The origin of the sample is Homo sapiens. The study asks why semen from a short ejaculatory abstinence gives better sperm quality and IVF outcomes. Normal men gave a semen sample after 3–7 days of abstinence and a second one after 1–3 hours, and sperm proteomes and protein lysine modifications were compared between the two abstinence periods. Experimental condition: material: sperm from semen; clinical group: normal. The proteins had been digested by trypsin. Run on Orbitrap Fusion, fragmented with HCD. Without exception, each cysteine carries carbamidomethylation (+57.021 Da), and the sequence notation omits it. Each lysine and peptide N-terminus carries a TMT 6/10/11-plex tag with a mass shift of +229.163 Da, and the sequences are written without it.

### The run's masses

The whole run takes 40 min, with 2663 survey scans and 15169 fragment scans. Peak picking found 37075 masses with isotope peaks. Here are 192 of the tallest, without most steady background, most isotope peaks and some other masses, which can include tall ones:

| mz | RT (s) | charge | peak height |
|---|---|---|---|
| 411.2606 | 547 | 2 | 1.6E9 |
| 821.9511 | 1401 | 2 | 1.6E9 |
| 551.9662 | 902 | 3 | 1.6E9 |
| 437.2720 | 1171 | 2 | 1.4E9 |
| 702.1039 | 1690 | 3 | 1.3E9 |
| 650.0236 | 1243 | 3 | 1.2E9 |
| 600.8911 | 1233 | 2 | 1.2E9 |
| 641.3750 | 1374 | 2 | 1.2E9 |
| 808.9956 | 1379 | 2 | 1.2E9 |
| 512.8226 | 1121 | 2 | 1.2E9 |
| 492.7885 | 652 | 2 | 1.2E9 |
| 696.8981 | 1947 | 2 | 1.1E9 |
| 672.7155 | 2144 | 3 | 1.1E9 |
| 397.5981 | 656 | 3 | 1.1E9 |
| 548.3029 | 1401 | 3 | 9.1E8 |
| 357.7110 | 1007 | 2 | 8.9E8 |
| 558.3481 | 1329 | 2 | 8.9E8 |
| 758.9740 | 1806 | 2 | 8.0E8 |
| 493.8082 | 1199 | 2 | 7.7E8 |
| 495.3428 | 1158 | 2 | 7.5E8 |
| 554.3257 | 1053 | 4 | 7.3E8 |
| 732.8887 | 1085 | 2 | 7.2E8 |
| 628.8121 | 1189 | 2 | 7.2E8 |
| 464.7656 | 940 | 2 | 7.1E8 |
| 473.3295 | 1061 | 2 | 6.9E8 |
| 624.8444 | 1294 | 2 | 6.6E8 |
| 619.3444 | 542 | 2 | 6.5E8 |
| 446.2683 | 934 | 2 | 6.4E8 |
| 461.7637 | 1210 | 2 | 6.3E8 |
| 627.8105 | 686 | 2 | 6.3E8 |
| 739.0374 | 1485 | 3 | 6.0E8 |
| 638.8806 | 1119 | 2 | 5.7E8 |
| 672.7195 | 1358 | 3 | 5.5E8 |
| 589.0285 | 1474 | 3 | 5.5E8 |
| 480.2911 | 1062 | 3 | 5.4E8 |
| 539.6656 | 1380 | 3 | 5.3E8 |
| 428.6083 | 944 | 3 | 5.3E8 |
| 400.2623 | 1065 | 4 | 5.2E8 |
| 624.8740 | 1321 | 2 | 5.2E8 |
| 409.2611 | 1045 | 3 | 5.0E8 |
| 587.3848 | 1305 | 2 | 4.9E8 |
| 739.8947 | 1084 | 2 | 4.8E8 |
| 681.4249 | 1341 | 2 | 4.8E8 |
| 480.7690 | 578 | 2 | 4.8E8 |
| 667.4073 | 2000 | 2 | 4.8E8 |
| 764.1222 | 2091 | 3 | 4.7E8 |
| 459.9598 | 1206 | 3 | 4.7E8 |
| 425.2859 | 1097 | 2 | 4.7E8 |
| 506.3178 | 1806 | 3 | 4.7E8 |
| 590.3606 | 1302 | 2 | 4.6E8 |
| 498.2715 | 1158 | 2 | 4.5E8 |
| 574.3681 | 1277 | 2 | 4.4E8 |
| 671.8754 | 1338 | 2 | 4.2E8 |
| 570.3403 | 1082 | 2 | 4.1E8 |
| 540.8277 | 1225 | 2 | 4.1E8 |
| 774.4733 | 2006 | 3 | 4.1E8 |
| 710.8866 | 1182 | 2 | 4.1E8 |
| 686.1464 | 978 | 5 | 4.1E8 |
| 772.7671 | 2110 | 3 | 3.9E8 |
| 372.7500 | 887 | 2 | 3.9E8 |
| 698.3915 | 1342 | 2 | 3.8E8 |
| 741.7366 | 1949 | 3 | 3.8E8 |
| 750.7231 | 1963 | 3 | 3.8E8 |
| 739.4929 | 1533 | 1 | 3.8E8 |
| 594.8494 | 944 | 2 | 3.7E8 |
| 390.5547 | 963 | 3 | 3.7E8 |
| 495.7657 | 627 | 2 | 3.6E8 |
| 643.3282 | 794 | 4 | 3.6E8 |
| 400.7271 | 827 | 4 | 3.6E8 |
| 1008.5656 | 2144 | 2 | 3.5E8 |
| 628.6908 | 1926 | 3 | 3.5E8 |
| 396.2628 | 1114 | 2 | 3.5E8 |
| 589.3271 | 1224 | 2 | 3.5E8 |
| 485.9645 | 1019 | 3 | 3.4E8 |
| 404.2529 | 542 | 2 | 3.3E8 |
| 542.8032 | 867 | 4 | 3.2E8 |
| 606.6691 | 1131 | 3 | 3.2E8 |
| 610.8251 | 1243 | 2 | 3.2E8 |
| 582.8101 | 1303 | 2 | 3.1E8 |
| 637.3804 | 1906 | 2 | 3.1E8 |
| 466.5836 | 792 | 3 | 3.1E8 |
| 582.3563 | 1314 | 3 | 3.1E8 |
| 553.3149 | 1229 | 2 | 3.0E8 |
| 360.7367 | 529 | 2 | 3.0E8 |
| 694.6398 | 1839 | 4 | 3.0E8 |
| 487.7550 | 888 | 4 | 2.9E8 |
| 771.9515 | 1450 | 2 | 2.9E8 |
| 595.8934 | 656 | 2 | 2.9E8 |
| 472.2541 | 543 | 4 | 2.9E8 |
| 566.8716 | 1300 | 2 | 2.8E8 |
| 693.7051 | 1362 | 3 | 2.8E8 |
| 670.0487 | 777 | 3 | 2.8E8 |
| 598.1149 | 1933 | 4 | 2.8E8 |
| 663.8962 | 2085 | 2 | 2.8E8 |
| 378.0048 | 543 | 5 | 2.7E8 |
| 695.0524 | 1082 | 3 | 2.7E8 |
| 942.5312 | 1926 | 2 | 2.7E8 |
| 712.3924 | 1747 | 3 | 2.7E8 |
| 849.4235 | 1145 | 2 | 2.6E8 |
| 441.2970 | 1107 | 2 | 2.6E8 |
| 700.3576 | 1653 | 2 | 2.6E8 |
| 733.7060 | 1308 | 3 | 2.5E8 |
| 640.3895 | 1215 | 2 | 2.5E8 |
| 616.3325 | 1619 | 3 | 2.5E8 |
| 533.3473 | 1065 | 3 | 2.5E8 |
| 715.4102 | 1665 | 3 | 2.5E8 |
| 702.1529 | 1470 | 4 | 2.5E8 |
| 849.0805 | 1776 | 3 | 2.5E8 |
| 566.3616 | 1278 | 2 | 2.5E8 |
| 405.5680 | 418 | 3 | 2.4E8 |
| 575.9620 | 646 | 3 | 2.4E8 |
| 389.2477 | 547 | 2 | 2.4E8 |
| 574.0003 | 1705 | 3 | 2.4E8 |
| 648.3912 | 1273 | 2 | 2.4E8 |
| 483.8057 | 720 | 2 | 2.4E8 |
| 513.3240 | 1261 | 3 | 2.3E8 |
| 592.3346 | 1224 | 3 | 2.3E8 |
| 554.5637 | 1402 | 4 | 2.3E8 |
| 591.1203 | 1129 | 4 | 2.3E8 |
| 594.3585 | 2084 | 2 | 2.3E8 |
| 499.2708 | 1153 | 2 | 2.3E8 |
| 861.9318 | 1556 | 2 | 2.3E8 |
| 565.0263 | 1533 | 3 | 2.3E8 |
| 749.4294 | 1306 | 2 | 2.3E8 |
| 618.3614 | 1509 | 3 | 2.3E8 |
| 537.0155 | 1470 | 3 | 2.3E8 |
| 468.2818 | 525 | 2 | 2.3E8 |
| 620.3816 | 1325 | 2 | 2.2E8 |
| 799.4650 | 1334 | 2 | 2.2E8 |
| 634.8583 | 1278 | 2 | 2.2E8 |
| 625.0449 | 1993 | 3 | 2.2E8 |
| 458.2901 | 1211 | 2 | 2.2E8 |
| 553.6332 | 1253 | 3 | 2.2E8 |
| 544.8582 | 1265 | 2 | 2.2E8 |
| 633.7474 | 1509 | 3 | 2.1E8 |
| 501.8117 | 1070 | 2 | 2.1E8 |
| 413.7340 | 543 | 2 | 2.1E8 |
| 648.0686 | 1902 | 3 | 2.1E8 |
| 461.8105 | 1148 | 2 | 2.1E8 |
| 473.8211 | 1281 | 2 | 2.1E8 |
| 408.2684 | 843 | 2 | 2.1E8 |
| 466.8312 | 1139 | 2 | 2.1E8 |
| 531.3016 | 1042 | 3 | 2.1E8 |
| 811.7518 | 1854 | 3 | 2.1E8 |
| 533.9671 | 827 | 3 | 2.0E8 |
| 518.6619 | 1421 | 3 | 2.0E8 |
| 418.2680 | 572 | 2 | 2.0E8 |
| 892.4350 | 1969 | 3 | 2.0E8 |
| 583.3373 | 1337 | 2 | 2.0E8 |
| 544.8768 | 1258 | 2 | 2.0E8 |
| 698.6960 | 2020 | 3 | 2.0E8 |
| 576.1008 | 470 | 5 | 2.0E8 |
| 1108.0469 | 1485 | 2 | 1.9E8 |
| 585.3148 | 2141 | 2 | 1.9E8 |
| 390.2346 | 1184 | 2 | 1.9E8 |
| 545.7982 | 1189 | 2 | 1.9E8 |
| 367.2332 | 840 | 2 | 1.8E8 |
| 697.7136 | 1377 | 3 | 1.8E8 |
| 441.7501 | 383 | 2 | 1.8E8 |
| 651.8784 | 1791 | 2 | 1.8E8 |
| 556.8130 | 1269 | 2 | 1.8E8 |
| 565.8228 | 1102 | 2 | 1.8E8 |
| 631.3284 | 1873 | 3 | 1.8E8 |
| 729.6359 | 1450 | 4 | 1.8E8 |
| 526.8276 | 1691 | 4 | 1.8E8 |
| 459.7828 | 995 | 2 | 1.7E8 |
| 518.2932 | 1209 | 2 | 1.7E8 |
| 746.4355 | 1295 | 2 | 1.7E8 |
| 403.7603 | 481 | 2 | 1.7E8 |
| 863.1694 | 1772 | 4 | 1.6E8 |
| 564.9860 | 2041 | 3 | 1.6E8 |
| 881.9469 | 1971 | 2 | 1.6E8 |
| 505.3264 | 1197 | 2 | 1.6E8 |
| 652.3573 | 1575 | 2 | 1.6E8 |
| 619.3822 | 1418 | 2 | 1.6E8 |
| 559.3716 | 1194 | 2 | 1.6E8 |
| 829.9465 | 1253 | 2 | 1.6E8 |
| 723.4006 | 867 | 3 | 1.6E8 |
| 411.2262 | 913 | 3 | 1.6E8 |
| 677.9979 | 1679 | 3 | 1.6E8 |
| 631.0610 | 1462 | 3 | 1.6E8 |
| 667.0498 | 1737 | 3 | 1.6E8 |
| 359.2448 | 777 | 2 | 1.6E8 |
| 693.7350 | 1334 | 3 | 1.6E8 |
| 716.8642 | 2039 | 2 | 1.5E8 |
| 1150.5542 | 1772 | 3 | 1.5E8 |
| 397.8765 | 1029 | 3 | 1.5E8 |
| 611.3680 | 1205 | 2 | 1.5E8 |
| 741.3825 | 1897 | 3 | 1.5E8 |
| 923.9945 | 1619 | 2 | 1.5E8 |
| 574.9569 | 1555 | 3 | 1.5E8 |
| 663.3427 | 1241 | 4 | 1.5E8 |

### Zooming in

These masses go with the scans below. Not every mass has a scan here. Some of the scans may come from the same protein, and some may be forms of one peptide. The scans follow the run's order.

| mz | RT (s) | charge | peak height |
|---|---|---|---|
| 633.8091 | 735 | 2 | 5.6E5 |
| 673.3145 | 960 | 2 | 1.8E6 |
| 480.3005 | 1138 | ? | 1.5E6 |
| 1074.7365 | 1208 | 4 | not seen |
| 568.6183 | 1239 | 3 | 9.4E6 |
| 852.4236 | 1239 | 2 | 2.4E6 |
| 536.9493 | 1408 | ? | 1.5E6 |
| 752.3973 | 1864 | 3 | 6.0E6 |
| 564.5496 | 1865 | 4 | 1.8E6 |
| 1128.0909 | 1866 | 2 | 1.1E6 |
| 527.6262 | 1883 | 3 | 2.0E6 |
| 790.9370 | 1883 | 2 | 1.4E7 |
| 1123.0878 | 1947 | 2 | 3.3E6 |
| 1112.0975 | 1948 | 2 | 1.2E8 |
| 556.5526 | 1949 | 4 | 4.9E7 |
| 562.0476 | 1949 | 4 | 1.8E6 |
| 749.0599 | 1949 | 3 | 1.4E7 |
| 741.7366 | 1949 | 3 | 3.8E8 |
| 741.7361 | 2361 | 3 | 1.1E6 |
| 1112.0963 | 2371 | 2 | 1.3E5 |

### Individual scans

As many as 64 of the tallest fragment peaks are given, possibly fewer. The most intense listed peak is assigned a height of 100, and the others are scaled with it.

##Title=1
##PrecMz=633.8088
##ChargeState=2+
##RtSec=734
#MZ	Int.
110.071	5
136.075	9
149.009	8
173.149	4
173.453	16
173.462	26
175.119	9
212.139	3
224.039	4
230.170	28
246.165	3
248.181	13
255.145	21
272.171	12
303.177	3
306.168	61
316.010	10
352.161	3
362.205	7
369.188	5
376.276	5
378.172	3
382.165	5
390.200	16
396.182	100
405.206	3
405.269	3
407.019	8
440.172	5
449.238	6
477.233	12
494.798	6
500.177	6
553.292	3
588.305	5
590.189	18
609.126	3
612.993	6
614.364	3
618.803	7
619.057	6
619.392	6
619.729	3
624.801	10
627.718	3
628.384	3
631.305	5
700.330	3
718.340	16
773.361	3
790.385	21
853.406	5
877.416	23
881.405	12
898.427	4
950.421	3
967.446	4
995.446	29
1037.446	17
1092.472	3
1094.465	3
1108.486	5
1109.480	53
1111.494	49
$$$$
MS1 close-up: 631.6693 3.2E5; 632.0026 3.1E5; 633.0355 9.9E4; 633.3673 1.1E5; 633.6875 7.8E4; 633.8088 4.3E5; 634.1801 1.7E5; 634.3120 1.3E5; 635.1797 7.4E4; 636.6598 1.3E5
Best hit: CSPGSYNPR, 0.99
Peaks accounted for: 175.119 y1 +R, 272.171 y2 +P, 790.385 y7, 877.416 y8 +S, 390.200 b1 +C, 477.233 b2 +S, 631.305 b4 +PG, 718.340 b5 +S, 881.405 b6 +Y, 995.446 b7 +N, 255.145 y2-NH3, 369.188 y3-NH3, 773.361 y7-NH3, 700.330 b5-H2O, 362.205 a1, 449.238 a2, 853.406 a6, 967.446 a7, 624.801 parent-H2O++, 136.075 imm(Y), 230.170 whole tag

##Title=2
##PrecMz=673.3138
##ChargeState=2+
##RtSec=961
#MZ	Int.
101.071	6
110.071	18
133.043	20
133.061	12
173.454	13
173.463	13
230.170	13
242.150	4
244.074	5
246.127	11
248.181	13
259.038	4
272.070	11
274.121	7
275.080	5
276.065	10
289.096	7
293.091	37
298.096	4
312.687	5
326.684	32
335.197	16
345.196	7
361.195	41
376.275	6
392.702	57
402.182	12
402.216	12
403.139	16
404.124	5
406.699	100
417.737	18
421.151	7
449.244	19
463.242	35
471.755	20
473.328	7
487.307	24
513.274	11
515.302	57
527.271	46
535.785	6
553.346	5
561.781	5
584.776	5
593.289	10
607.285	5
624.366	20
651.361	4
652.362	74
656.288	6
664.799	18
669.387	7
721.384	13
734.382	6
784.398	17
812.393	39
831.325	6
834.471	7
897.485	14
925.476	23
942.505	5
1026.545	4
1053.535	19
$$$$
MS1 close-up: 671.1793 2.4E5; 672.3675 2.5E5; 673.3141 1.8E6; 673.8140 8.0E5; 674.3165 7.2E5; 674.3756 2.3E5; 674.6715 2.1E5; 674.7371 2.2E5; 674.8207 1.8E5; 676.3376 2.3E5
Best hit: DGIHCLQCN, 0.99
Peaks accounted for: 133.061 y1 +N, 293.091 y2 +C, 421.151 y3 +Q, 831.325 y6 +HCL, 345.196 b1 +D, 402.216 b2 +G, 515.302 b3 +I, 652.362 b4 +H, 326.684 b4++, 812.393 b5 +C, 406.699 b5++, 925.476 b6 +L, 463.242 b6++, 1053.535 b7 +Q, 527.271 b7++, 607.285 b8++ +C, 275.080 y2-H2O, 276.065 y2-NH3, 403.139 y3-H2O, 404.124 y3-NH3, 487.307 a3, 624.366 a4, 784.398 a5, 897.485 a6, 664.799 parent-NH3++, 242.150 internal LQ, 246.127 internal CL-CO, 274.121 internal CL, 289.096 internal QC, 298.096 internal HC, 402.182 internal CLQ, 101.071 imm(Q), 110.071 imm(H), 133.043 imm(C(cam)), 230.170 whole tag

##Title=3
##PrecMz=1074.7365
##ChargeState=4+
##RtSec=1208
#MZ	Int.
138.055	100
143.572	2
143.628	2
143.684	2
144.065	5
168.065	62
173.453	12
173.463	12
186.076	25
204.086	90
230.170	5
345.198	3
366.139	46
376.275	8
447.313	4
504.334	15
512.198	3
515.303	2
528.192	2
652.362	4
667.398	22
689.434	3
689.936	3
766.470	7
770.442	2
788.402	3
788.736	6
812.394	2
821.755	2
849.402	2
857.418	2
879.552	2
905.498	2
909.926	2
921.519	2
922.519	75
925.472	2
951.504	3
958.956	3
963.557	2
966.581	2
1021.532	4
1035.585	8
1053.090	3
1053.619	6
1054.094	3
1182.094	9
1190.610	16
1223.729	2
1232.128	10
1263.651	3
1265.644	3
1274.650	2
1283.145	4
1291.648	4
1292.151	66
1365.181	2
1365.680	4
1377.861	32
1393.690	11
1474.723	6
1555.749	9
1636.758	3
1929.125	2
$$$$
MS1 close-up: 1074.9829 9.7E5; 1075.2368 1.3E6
Best hit: DGIHCLQCNSSLVYGAK carrying about 1915 Da of N-glycan of unsettled composition, taking the precursor as the M+1 isotope peak, 0.90
Peaks accounted for: 376.275 y1 +K, 447.313 y2 +A, 504.334 y3 +G, 667.398 y4 +Y, 766.470 y5 +V, 879.552 y6 +L, 966.581 y7 +S, 1053.619 y8 +S, 345.198 b1 +D, 515.303 b3 +GI, 652.362 b4 +H, 812.394 b5 +C, 925.472 b6 +L, 857.418 b13++, 138.055 HexNAc fragment, 144.065 HexNAc fragment, 168.065 HexNAc-2H2O, 186.076 HexNAc-H2O, 204.086 HexNAc, 366.139 HexHexNAc, 512.198 HexHexNAcFuc, 528.192 Hex2HexNAc, 1190.610 Y0++, 1292.151 Y1++, 1365.181 Y1+Fuc++, 1393.690 Y2++, 1474.723 Y3++, 1555.749 Y4++, 1636.758 Y5++, 230.170 whole tag, 1365.680 Y1+Fuc++ iso1

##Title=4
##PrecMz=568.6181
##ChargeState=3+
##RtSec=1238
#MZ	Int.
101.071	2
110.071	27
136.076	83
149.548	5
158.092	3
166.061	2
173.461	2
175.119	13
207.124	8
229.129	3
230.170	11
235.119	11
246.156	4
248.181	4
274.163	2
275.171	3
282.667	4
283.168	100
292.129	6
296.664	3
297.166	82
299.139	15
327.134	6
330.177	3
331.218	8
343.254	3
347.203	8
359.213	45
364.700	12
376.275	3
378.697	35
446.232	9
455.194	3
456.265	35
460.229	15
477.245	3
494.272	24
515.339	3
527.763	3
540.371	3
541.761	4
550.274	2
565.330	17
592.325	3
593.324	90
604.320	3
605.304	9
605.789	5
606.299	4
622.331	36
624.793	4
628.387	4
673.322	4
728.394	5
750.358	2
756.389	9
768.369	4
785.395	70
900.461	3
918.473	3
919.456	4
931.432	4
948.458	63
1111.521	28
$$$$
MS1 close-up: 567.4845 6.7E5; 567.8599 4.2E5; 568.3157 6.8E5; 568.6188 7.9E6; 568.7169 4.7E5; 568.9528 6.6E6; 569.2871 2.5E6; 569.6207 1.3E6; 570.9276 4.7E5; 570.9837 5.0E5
Best hit: EPHYYYQFTAR, 0.99
Peaks accounted for: 175.119 y1 +R, 246.156 y2 +A, 347.203 y3 +T, 494.272 y4 +F, 622.331 y5 +Q, 785.395 y6 +Y, 948.458 y7 +Y, 1111.521 y8 +Y, 624.793 y9++ +H, 673.322 y10++ +P, 359.213 b1 +E, 456.265 b2 +P, 593.324 b3 +H, 297.166 b3++, 756.389 b4 +Y, 378.697 b4++, 919.456 b5 +Y, 460.229 b5++, 541.761 b6++ +Y, 605.789 b7++ +Q, 158.092 y1-NH3, 229.129 y2-NH3, 330.177 y3-NH3, 477.245 y4-NH3, 604.320 y5-H2O, 605.304 y5-NH3, 768.369 y6-NH3, 931.432 y7-NH3, 331.218 a1, 565.330 a3, 728.394 a4, 207.124 internal PH-CO, 235.119 internal PH, 292.129 internal YQ, 299.139 internal YY-CO, 327.134 internal YY, 455.194 internal YYQ, 101.071 imm(Q), 110.071 imm(H), 136.076 imm(Y), 230.170 whole tag

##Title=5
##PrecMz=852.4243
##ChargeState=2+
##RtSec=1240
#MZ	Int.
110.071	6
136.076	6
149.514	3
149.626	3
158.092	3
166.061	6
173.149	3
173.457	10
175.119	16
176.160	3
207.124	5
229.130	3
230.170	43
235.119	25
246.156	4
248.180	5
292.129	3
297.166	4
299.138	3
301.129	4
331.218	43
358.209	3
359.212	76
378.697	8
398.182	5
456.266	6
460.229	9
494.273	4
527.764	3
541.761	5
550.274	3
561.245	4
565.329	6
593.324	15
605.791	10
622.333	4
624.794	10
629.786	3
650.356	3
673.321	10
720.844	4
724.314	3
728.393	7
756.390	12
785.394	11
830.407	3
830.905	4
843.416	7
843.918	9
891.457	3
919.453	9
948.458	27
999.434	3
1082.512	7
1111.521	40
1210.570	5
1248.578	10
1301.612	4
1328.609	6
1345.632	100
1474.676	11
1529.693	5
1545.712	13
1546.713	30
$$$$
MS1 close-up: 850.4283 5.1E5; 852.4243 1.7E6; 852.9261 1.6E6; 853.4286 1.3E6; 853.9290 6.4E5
The same neutral mass as scan 4, at another charge and at about the same time. Shared peaks include scan 4's y2, y4, y5, y6, y7, y8, y9++ and y10++.
Best hit: EPHYYYQFTAR, 0.99
Peaks accounted for: 175.119 y1 +R, 246.156 y2 +A, 494.273 y4 +FT, 622.333 y5 +Q, 785.394 y6 +Y, 948.458 y7 +Y, 1111.521 y8 +Y, 1248.578 y9 +H, 624.794 y9++, 1345.632 y10 +P, 673.321 y10++, 359.212 b1 +E, 456.266 b2 +P, 593.324 b3 +H, 756.390 b4 +Y, 919.453 b5 +Y, 460.229 b5++, 1082.512 b6 +Y, 541.761 b6++, 1210.570 b7 +Q, 605.791 b7++, 158.092 y1-NH3, 229.130 y2-NH3, 1328.609 y10-NH3, 720.844 b9-H2O++, 331.218 a1, 565.329 a3, 728.393 a4, 891.457 a5, 843.416 parent-H2O++, 207.124 internal PH-CO, 235.119 internal PH, 292.129 internal YQ, 301.129 internal HY, 398.182 internal PHY, 561.245 internal PHYY, 110.071 imm(H), 136.076 imm(Y), 230.170 whole tag, 843.918 parent-H2O++ iso1

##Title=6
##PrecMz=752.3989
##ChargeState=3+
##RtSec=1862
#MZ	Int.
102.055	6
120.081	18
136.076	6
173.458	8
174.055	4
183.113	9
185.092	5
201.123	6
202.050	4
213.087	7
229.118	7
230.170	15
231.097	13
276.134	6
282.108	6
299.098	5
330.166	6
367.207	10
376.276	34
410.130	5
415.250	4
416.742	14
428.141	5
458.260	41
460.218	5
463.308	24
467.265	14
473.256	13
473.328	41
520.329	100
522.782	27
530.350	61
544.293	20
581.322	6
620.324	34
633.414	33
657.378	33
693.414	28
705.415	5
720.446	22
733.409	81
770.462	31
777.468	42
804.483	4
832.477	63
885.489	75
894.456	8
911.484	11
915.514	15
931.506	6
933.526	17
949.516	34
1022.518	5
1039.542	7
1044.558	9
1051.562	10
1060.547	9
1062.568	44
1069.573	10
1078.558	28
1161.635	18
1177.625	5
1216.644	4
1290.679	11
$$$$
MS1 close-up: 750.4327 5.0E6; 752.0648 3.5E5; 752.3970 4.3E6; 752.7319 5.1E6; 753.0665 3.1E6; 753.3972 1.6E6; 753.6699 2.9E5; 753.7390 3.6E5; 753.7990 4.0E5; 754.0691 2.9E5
Best hit: NAELIDPSFQW(+31.99)YGPK, 0.90
Peaks accounted for: 376.276 y1 +K, 473.328 y2 +P, 530.350 y3 +G, 693.414 y4 +Y, 911.484 y5 +W(+31.99), 1039.542 y6 +Q, 415.250 b2 +NA, 544.293 b3 +E, 657.378 b4 +L, 770.462 b5 +I, 885.489 b6 +D, 1069.573 b8 +PS, 1216.644 b9 +F, 894.456 y5-NH3, 1022.518 y6-NH3, 1051.562 b8-H2O, 460.218 internal PSFQ, 102.055 imm(E), 120.081 imm(F), 136.076 imm(Y), 230.170 whole tag

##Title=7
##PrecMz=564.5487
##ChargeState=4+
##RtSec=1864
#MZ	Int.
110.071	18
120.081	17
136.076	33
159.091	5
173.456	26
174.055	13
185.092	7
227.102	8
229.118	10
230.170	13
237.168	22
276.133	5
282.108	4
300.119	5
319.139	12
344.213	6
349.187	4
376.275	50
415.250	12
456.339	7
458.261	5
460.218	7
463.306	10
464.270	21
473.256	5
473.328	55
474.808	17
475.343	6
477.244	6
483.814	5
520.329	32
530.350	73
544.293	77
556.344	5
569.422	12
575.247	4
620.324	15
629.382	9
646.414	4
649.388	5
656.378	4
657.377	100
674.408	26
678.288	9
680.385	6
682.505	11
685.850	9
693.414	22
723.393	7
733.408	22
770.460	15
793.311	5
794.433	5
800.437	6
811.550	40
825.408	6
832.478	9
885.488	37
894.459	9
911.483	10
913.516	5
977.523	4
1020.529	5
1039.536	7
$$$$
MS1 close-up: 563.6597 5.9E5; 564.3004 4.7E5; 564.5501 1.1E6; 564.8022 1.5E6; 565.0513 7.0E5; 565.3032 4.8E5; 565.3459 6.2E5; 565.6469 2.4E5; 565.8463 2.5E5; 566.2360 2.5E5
The same neutral mass as scan 6, at another charge and at about the same time. The peaks in common include that scan's b5, b6, y1, y2, y3, y4, y5 and y6.
Best hit: NAELIDPSFQW(+31.99)YGPK, 0.90
Peaks accounted for: 376.275 y1 +K, 473.328 y2 +P, 237.168 y2++, 530.350 y3 +G, 693.414 y4 +Y, 911.483 y5 +W(+31.99), 1039.536 y6 +Q, 685.850 y9++ +PSF, 344.213 b1 +N, 415.250 b2 +A, 544.293 b3 +E, 657.377 b4 +L, 770.460 b5 +I, 885.488 b6 +D, 894.459 y5-NH3, 629.382 a4, 185.092 internal PS, 229.118 internal ID, 276.133 internal FQ, 282.108 internal DPS-H2O, 300.119 internal DPS, 460.218 internal PSFQ, 678.288 internal PSFQW(+31.99), 120.081 imm(F), 136.076 imm(Y), 159.091 imm(W), 230.170 whole tag

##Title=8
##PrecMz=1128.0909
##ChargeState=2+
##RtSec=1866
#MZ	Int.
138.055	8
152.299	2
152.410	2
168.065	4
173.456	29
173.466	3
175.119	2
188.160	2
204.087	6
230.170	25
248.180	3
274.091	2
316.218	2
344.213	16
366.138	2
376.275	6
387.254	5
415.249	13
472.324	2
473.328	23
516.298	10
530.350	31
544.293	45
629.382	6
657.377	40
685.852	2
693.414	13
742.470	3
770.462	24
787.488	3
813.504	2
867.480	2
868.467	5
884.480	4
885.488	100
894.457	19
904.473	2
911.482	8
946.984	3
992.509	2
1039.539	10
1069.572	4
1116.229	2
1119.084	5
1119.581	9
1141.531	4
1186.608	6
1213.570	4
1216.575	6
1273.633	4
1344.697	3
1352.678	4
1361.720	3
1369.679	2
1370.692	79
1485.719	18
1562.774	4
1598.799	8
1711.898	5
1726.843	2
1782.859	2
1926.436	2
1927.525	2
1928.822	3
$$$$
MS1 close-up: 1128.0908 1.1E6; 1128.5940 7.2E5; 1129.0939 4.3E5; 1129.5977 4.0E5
Same neutral mass as scan 7, in a different charge state and at about the same time. The peaks in common include that scan's b6, y1, y2, y3, y4, y5, y6 and y9++.
Best hit: NAELIDPSFQW(+31.99)YGPK, 0.90
Peaks accounted for: 376.275 y1 +K, 473.328 y2 +P, 530.350 y3 +G, 693.414 y4 +Y, 911.482 y5 +W(+31.99), 1039.539 y6 +Q, 1186.608 y7 +F, 1273.633 y8 +S, 1370.692 y9 +P, 685.852 y9++, 1485.719 y10 +D, 1598.799 y11 +I, 1711.898 y12 +L, 344.213 b1 +N, 415.249 b2 +A, 544.293 b3 +E, 657.377 b4 +L, 770.462 b5 +I, 885.488 b6 +D, 1069.572 b8 +PS, 1344.697 b10 +FQ, 1562.774 b11 +W(+31.99), 1782.859 b13 +YG, 894.457 y5-NH3, 1352.678 y9-H2O, 867.480 b6-H2O, 868.467 b6-NH3, 316.218 a1, 387.254 a2, 516.298 a3, 629.382 a4, 742.470 a5, 1119.084 parent-H2O++, 1119.581 parent-NH3++, 230.170 whole tag

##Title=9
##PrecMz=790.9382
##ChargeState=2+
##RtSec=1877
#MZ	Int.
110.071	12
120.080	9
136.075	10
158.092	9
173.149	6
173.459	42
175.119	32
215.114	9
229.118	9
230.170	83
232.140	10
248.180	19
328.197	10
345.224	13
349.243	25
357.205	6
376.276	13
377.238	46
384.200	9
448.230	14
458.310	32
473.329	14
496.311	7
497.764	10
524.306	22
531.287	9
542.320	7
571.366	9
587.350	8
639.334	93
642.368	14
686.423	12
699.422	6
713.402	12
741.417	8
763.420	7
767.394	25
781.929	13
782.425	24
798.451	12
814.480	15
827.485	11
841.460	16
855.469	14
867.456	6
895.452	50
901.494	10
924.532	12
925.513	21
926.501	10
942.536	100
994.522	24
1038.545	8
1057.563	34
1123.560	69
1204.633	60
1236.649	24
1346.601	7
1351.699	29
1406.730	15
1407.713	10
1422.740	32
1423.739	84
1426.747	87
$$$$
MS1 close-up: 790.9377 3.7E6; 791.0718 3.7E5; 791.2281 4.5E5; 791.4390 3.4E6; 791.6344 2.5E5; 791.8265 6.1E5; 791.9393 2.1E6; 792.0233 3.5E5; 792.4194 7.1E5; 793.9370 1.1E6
Best hit: FFN(+0.98)QQVEILGR, 0.99
Peaks accounted for: 175.119 y1 +R, 232.140 y2 +G, 345.224 y3 +L, 458.310 y4 +I, 587.350 y5 +E, 686.423 y6 +V, 814.480 y7 +Q, 942.536 y8 +Q, 1057.563 y9 +N(+0.98), 1204.633 y10 +F, 377.238 b1 +F, 524.306 b2 +F, 639.334 b3 +N(+0.98), 767.394 b4 +Q, 895.452 b5 +Q, 994.522 b6 +V, 1123.560 b7 +E, 1236.649 b8 +I, 158.092 y1-NH3, 215.114 y2-NH3, 328.197 y3-NH3, 924.532 y8-H2O, 925.513 y8-NH3, 349.243 a1, 496.311 a2, 867.456 a5, 781.929 parent-H2O++, 782.425 parent-NH3++, 229.118 internal VE, 120.080 imm(F), 230.170 whole tag

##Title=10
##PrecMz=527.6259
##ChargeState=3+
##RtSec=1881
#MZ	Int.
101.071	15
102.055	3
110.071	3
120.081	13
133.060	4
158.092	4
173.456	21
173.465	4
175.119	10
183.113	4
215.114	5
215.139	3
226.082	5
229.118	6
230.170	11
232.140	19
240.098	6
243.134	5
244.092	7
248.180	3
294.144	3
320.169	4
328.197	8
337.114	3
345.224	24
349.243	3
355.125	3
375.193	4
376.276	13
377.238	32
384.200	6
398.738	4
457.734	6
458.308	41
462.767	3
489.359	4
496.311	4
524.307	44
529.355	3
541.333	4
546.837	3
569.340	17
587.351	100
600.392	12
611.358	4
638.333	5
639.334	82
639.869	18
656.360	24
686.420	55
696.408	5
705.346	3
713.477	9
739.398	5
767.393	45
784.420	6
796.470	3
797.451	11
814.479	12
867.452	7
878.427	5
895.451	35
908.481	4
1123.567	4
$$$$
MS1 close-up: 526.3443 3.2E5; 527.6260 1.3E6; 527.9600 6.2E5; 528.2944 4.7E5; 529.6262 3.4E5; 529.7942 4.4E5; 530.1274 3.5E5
Same neutral mass as scan 9, at another charge and at about the same time. Shared peaks include that scan's b7, y1, y2, y3, y4, y5, y6 and y7.
Best hit: FFN(+0.98)QQVEILGR, 0.99
Peaks accounted for: 175.119 y1 +R, 232.140 y2 +G, 345.224 y3 +L, 458.308 y4 +I, 587.351 y5 +E, 686.420 y6 +V, 814.479 y7 +Q, 377.238 b1 +F, 524.307 b2 +F, 639.334 b3 +N(+0.98), 767.393 b4 +Q, 895.451 b5 +Q, 1123.567 b7 +VE, 158.092 y1-NH3, 215.114 y2-NH3, 328.197 y3-NH3, 569.340 y5-H2O, 796.470 y7-H2O, 797.451 y7-NH3, 398.738 y7-H2O++, 462.767 y8-H2O++, 878.427 b5-NH3, 349.243 a1, 496.311 a2, 739.398 a4, 867.452 a5, 215.139 internal EI-CO, 229.118 internal VE, 243.134 internal EI, 244.092 internal N(+0.98)Q, 101.071 imm(Q), 102.055 imm(E), 120.081 imm(F), 230.170 whole tag

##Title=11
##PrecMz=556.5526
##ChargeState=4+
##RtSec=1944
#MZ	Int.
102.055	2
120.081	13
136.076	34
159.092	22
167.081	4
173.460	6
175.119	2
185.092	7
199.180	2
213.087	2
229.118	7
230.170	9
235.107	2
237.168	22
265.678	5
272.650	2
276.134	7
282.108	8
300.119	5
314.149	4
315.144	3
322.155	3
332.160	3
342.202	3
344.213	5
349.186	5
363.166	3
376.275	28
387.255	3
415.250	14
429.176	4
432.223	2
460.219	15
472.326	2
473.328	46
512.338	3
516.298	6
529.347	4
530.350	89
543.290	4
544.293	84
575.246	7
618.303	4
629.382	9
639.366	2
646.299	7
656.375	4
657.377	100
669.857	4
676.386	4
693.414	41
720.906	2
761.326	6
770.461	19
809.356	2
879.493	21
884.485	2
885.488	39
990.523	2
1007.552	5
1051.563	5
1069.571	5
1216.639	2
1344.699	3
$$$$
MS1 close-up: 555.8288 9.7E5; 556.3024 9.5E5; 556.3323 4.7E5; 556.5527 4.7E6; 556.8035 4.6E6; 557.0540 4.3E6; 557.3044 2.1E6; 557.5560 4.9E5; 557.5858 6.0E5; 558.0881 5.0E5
Relative to scan 7, the neutral mass is about 31.98 Da lighter. The peaks in common include scan 7's b4, b5, b6, y1, y2, y2++, y3 and y4. Shifted by that mass, divided by the ion's charge: scan 7's y5 to 879.493, y6 to 1007.552, y9++ to 669.857.
Best hit: NAELIDPSFQWYGPK, 0.99
Peaks accounted for: 376.275 y1 +K, 473.328 y2 +P, 237.168 y2++, 530.350 y3 +G, 265.678 y3++, 693.414 y4 +Y, 879.493 y5 +W, 1007.552 y6 +Q, 669.857 y9++ +PSF, 344.213 b1 +N, 415.250 b2 +A, 544.293 b3 +E, 657.377 b4 +L, 770.461 b5 +I, 885.488 b6 +D, 1069.571 b8 +PS, 1216.639 b9 +F, 1344.699 b10 +Q, 512.338 y3-H2O, 676.386 y4-NH3, 990.523 y6-NH3, 639.366 b4-H2O, 1051.563 b8-H2O, 387.255 a2, 516.298 a3, 629.382 a4, 167.081 internal PS-H2O, 185.092 internal PS, 213.087 internal DP, 229.118 internal ID, 235.107 internal SF, 276.134 internal FQ, 282.108 internal DPS-H2O, 300.119 internal DPS, 314.149 internal PSF-H2O, 315.144 internal QW, 332.160 internal PSF, 342.202 internal LID, 363.166 internal SFQ, 460.219 internal PSFQ, 646.299 internal PSFQW, 809.356 internal PSFQWY, 102.055 imm(E), 120.081 imm(F), 136.076 imm(Y), 159.092 imm(W), 230.170 whole tag

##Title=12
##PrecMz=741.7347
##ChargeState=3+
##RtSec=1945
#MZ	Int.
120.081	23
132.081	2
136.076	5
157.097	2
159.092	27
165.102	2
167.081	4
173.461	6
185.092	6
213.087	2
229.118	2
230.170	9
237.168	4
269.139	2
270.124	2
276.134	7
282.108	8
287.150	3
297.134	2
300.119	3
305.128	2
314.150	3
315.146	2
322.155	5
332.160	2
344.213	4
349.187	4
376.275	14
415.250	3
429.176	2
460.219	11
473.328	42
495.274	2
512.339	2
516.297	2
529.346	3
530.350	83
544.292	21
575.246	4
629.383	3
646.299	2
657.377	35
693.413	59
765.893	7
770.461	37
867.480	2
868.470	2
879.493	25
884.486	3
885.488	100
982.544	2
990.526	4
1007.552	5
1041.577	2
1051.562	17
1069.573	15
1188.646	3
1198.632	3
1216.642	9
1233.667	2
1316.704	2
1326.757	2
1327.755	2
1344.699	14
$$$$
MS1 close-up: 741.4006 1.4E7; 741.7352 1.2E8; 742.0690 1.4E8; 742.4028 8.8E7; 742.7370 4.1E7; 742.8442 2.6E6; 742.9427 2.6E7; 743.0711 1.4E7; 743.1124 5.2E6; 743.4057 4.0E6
The same neutral mass as scan 11, at another charge and at about the same time. Recurring here: that scan's b10, y1, y2, y2++, y3, y4, y5 and y6.
Best hit: NAELIDPSFQWYGPK, 0.99
Peaks accounted for: 376.275 y1 +K, 473.328 y2 +P, 237.168 y2++, 530.350 y3 +G, 693.413 y4 +Y, 879.493 y5 +W, 1007.552 y6 +Q, 344.213 b1 +N, 415.250 b2 +A, 544.292 b3 +E, 657.377 b4 +L, 770.461 b5 +I, 885.488 b6 +D, 982.544 b7 +P, 1069.573 b8 +S, 1216.642 b9 +F, 1344.699 b10 +Q, 512.339 y3-H2O, 990.526 y6-NH3, 867.480 b6-H2O, 1051.562 b8-H2O, 1198.632 b9-H2O, 516.297 a3, 629.383 a4, 1041.577 a8, 1188.646 a9, 1316.704 a10, 157.097 internal PS-CO, 167.081 internal PS-H2O, 185.092 internal PS, 213.087 internal DP, 229.118 internal ID, 276.134 internal FQ, 282.108 internal DPS-H2O, 287.150 internal QW-CO, 300.119 internal DPS, 314.150 internal PSF-H2O, 315.146 internal QW, 332.160 internal PSF, 460.219 internal PSFQ, 646.299 internal PSFQW, 120.081 imm(F), 136.076 imm(Y), 159.092 imm(W), 230.170 whole tag

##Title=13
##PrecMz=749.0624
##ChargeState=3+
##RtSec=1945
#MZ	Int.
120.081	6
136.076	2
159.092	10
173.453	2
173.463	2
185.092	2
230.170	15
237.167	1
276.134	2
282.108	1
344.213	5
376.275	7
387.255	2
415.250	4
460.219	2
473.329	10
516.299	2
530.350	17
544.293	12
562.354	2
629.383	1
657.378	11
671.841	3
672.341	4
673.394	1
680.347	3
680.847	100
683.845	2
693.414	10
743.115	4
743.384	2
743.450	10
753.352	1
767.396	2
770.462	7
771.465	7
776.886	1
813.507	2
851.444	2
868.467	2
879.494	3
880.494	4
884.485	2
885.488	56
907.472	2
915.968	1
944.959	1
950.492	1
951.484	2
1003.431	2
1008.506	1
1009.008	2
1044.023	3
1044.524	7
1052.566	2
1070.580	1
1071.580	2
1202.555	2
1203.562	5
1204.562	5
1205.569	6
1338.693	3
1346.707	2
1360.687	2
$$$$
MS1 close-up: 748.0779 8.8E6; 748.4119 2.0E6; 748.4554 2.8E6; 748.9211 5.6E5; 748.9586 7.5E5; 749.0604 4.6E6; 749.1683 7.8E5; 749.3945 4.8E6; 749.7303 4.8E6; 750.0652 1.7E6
Against scan 12, the neutral mass is about 21.98 Da heavier. Shared peaks include that scan's b4, b5, y1, y2, y2++, y3, y4 and y5. Shifted by that mass: scan 12's b6 to 907.472.
Best hit: NAELIDPSFQWYGPK with a sodium ion in place of a proton (+21.982 Da); the site is not settled, 0.90
Peaks accounted for: 376.275 y1 +K, 473.329 y2 +P, 237.167 y2++, 530.350 y3 +G, 693.414 y4 +Y, 879.494 y5 +W, 1338.693 y9, 851.444 y12++ +LID(+21.98), 915.968 y13++ +E, 951.484 y14++ +A, 344.213 b1 +N, 415.250 b2 +A, 544.293 b3 +E, 657.378 b4 +L, 770.462 b5 +I, 907.472 b6 +D(+21.98), 387.255 a2, 516.299 a3, 629.383 a4, 743.384 parent-NH3+++, 460.219 internal PSFQ, 120.081 imm(F), 136.076 imm(Y), 159.092 imm(W), 230.170 whole tag

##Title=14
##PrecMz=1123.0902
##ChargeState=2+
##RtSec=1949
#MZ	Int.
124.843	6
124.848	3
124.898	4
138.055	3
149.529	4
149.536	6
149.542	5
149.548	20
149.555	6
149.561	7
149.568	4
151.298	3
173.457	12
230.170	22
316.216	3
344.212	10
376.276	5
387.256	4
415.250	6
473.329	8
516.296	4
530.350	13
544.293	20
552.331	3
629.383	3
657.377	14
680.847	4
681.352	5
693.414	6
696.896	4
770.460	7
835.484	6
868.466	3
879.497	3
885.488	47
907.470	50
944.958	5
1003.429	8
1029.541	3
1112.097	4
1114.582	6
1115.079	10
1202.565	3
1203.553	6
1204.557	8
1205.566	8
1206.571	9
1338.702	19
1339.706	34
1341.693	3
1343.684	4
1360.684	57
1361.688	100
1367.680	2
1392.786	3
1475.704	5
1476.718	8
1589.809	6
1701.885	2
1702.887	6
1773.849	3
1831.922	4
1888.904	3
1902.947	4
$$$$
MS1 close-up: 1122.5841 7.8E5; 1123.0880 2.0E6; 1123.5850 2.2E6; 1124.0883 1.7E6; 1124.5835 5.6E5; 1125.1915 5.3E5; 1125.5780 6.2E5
Same neutral mass and time as scan 13, whose b4, b5, b6, y2, y3, y4, y5 and y9 are here too. So this is probably the same peptide, although on its own this scan gives no match.
Best hit: not identified

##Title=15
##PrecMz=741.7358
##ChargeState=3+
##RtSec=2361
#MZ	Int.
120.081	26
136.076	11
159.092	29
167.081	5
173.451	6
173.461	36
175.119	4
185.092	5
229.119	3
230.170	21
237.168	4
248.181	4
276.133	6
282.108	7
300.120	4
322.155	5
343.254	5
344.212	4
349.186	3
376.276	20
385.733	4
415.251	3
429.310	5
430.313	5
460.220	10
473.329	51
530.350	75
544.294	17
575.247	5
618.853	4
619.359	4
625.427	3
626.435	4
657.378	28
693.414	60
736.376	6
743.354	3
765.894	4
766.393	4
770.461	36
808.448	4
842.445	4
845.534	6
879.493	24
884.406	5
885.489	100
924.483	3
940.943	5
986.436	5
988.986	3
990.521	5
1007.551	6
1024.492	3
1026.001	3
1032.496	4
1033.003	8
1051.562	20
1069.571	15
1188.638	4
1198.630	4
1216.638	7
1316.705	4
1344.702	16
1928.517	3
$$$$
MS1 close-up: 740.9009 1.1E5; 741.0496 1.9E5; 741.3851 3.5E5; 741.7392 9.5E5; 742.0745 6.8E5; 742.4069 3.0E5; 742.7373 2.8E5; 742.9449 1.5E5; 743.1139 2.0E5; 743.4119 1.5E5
The same precursor as scan 12, but 7 min later. Shared peaks include scan 12's b10, y1, y2, y2++, y3, y4, y5 and y6.
Best hit: NAELIDPSFQWYGPK, 0.99
Peaks accounted for: 376.276 y1 +K, 473.329 y2 +P, 237.168 y2++, 530.350 y3 +G, 693.414 y4 +Y, 879.493 y5 +W, 1007.551 y6 +Q, 344.212 b1 +N, 415.251 b2 +A, 544.294 b3 +E, 657.378 b4 +L, 770.461 b5 +I, 885.489 b6 +D, 1069.571 b8 +PS, 1216.638 b9 +F, 1344.702 b10 +Q, 990.521 y6-NH3, 1051.562 b8-H2O, 1198.630 b9-H2O, 1316.705 a10, 167.081 internal PS-H2O, 185.092 internal PS, 229.119 internal ID, 276.133 internal FQ, 282.108 internal DPS-H2O, 300.120 internal DPS, 460.220 internal PSFQ, 120.081 imm(F), 136.076 imm(Y), 159.092 imm(W), 230.170 whole tag

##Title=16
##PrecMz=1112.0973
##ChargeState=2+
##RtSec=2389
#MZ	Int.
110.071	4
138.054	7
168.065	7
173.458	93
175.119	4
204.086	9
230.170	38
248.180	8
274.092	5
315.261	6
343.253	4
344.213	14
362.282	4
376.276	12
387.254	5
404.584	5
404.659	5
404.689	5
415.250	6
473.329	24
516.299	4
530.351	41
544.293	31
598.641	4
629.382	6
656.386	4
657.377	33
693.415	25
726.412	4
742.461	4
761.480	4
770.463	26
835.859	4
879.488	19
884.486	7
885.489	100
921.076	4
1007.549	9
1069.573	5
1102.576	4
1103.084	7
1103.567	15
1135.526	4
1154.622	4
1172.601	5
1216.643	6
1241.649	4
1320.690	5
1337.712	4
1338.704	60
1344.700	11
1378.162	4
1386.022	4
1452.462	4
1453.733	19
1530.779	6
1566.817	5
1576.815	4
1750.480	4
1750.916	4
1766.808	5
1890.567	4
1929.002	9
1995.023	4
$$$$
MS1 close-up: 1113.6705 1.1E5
The same neutral mass as scan 11, in a different charge state, but 7 min later. Shared peaks include scan 11's b9, b10, y1, y2, y3, y4, y5 and y6.
Best hit: NAELIDPSFQWYGPK, 0.99
Peaks accounted for: 376.276 y1 +K, 473.329 y2 +P, 530.351 y3 +G, 693.415 y4 +Y, 879.488 y5 +W, 1007.549 y6 +Q, 1154.622 y7 +F, 1241.649 y8 +S, 1338.704 y9 +P, 1453.733 y10 +D, 1566.817 y11 +I, 344.213 b1 +N, 415.250 b2 +A, 544.293 b3 +E, 657.377 b4 +L, 770.463 b5 +I, 885.489 b6 +D, 1069.573 b8 +PS, 1216.643 b9 +F, 1344.700 b10 +Q, 1530.779 b11 +W, 1320.690 y9-H2O, 387.254 a2, 516.299 a3, 629.382 a4, 1103.084 parent-H2O++, 230.170 whole tag

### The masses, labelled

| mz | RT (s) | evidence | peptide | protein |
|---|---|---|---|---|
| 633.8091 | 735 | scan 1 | CSPGSYNPR | ZPBP |
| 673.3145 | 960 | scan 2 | DGIHCLQCN | ZPBP |
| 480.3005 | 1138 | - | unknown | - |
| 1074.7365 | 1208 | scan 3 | DGIHCLQCNSSLVYGAK plus an N-glycan near 1915 Da; its composition is open, taking the precursor as the M+1 isotope peak | ZPBP |
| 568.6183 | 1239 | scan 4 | EPHYYYQFTAR | ZPBP |
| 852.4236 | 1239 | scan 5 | EPHYYYQFTAR | ZPBP |
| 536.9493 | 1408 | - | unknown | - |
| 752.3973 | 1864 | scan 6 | NAELIDPSFQW(+31.99)YGPK | ZPBP |
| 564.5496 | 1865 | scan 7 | NAELIDPSFQW(+31.99)YGPK | ZPBP |
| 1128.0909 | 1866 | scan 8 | NAELIDPSFQW(+31.99)YGPK | ZPBP |
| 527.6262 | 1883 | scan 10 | FFN(+0.98)QQVEILGR | ZPBP |
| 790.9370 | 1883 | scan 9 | FFN(+0.98)QQVEILGR | ZPBP |
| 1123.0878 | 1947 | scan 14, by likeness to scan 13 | NAELIDPSFQWYGPK and a sodium ion in place of a proton (+21.982 Da), position not fixed by the fragments | ZPBP |
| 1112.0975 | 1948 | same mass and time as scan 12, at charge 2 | NAELIDPSFQWYGPK | ZPBP |
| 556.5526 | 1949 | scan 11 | NAELIDPSFQWYGPK | ZPBP |
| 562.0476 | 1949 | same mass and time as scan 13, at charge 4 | NAELIDPSFQWYGPK with a sodium ion in place of a proton (+21.982 Da); the site is not settled | ZPBP |
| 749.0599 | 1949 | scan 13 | NAELIDPSFQWYGPK and a sodium ion in place of a proton (+21.982 Da), position not fixed by the fragments | ZPBP |
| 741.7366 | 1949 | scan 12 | NAELIDPSFQWYGPK | ZPBP |
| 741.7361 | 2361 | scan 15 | NAELIDPSFQWYGPK | ZPBP |
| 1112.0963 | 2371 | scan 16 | NAELIDPSFQWYGPK | ZPBP |

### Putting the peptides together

- Scans 1, 2, 3, 4, 5, 6, 7, 8, 9, 10, 11, 12, 13, 15 and 16: 6 peptides of Zona pellucida-binding protein 1 (ZPBP, Q9BS86). These scans cover residues 92-106, 166-176, 269-279 and 323-348 of its 351 residues.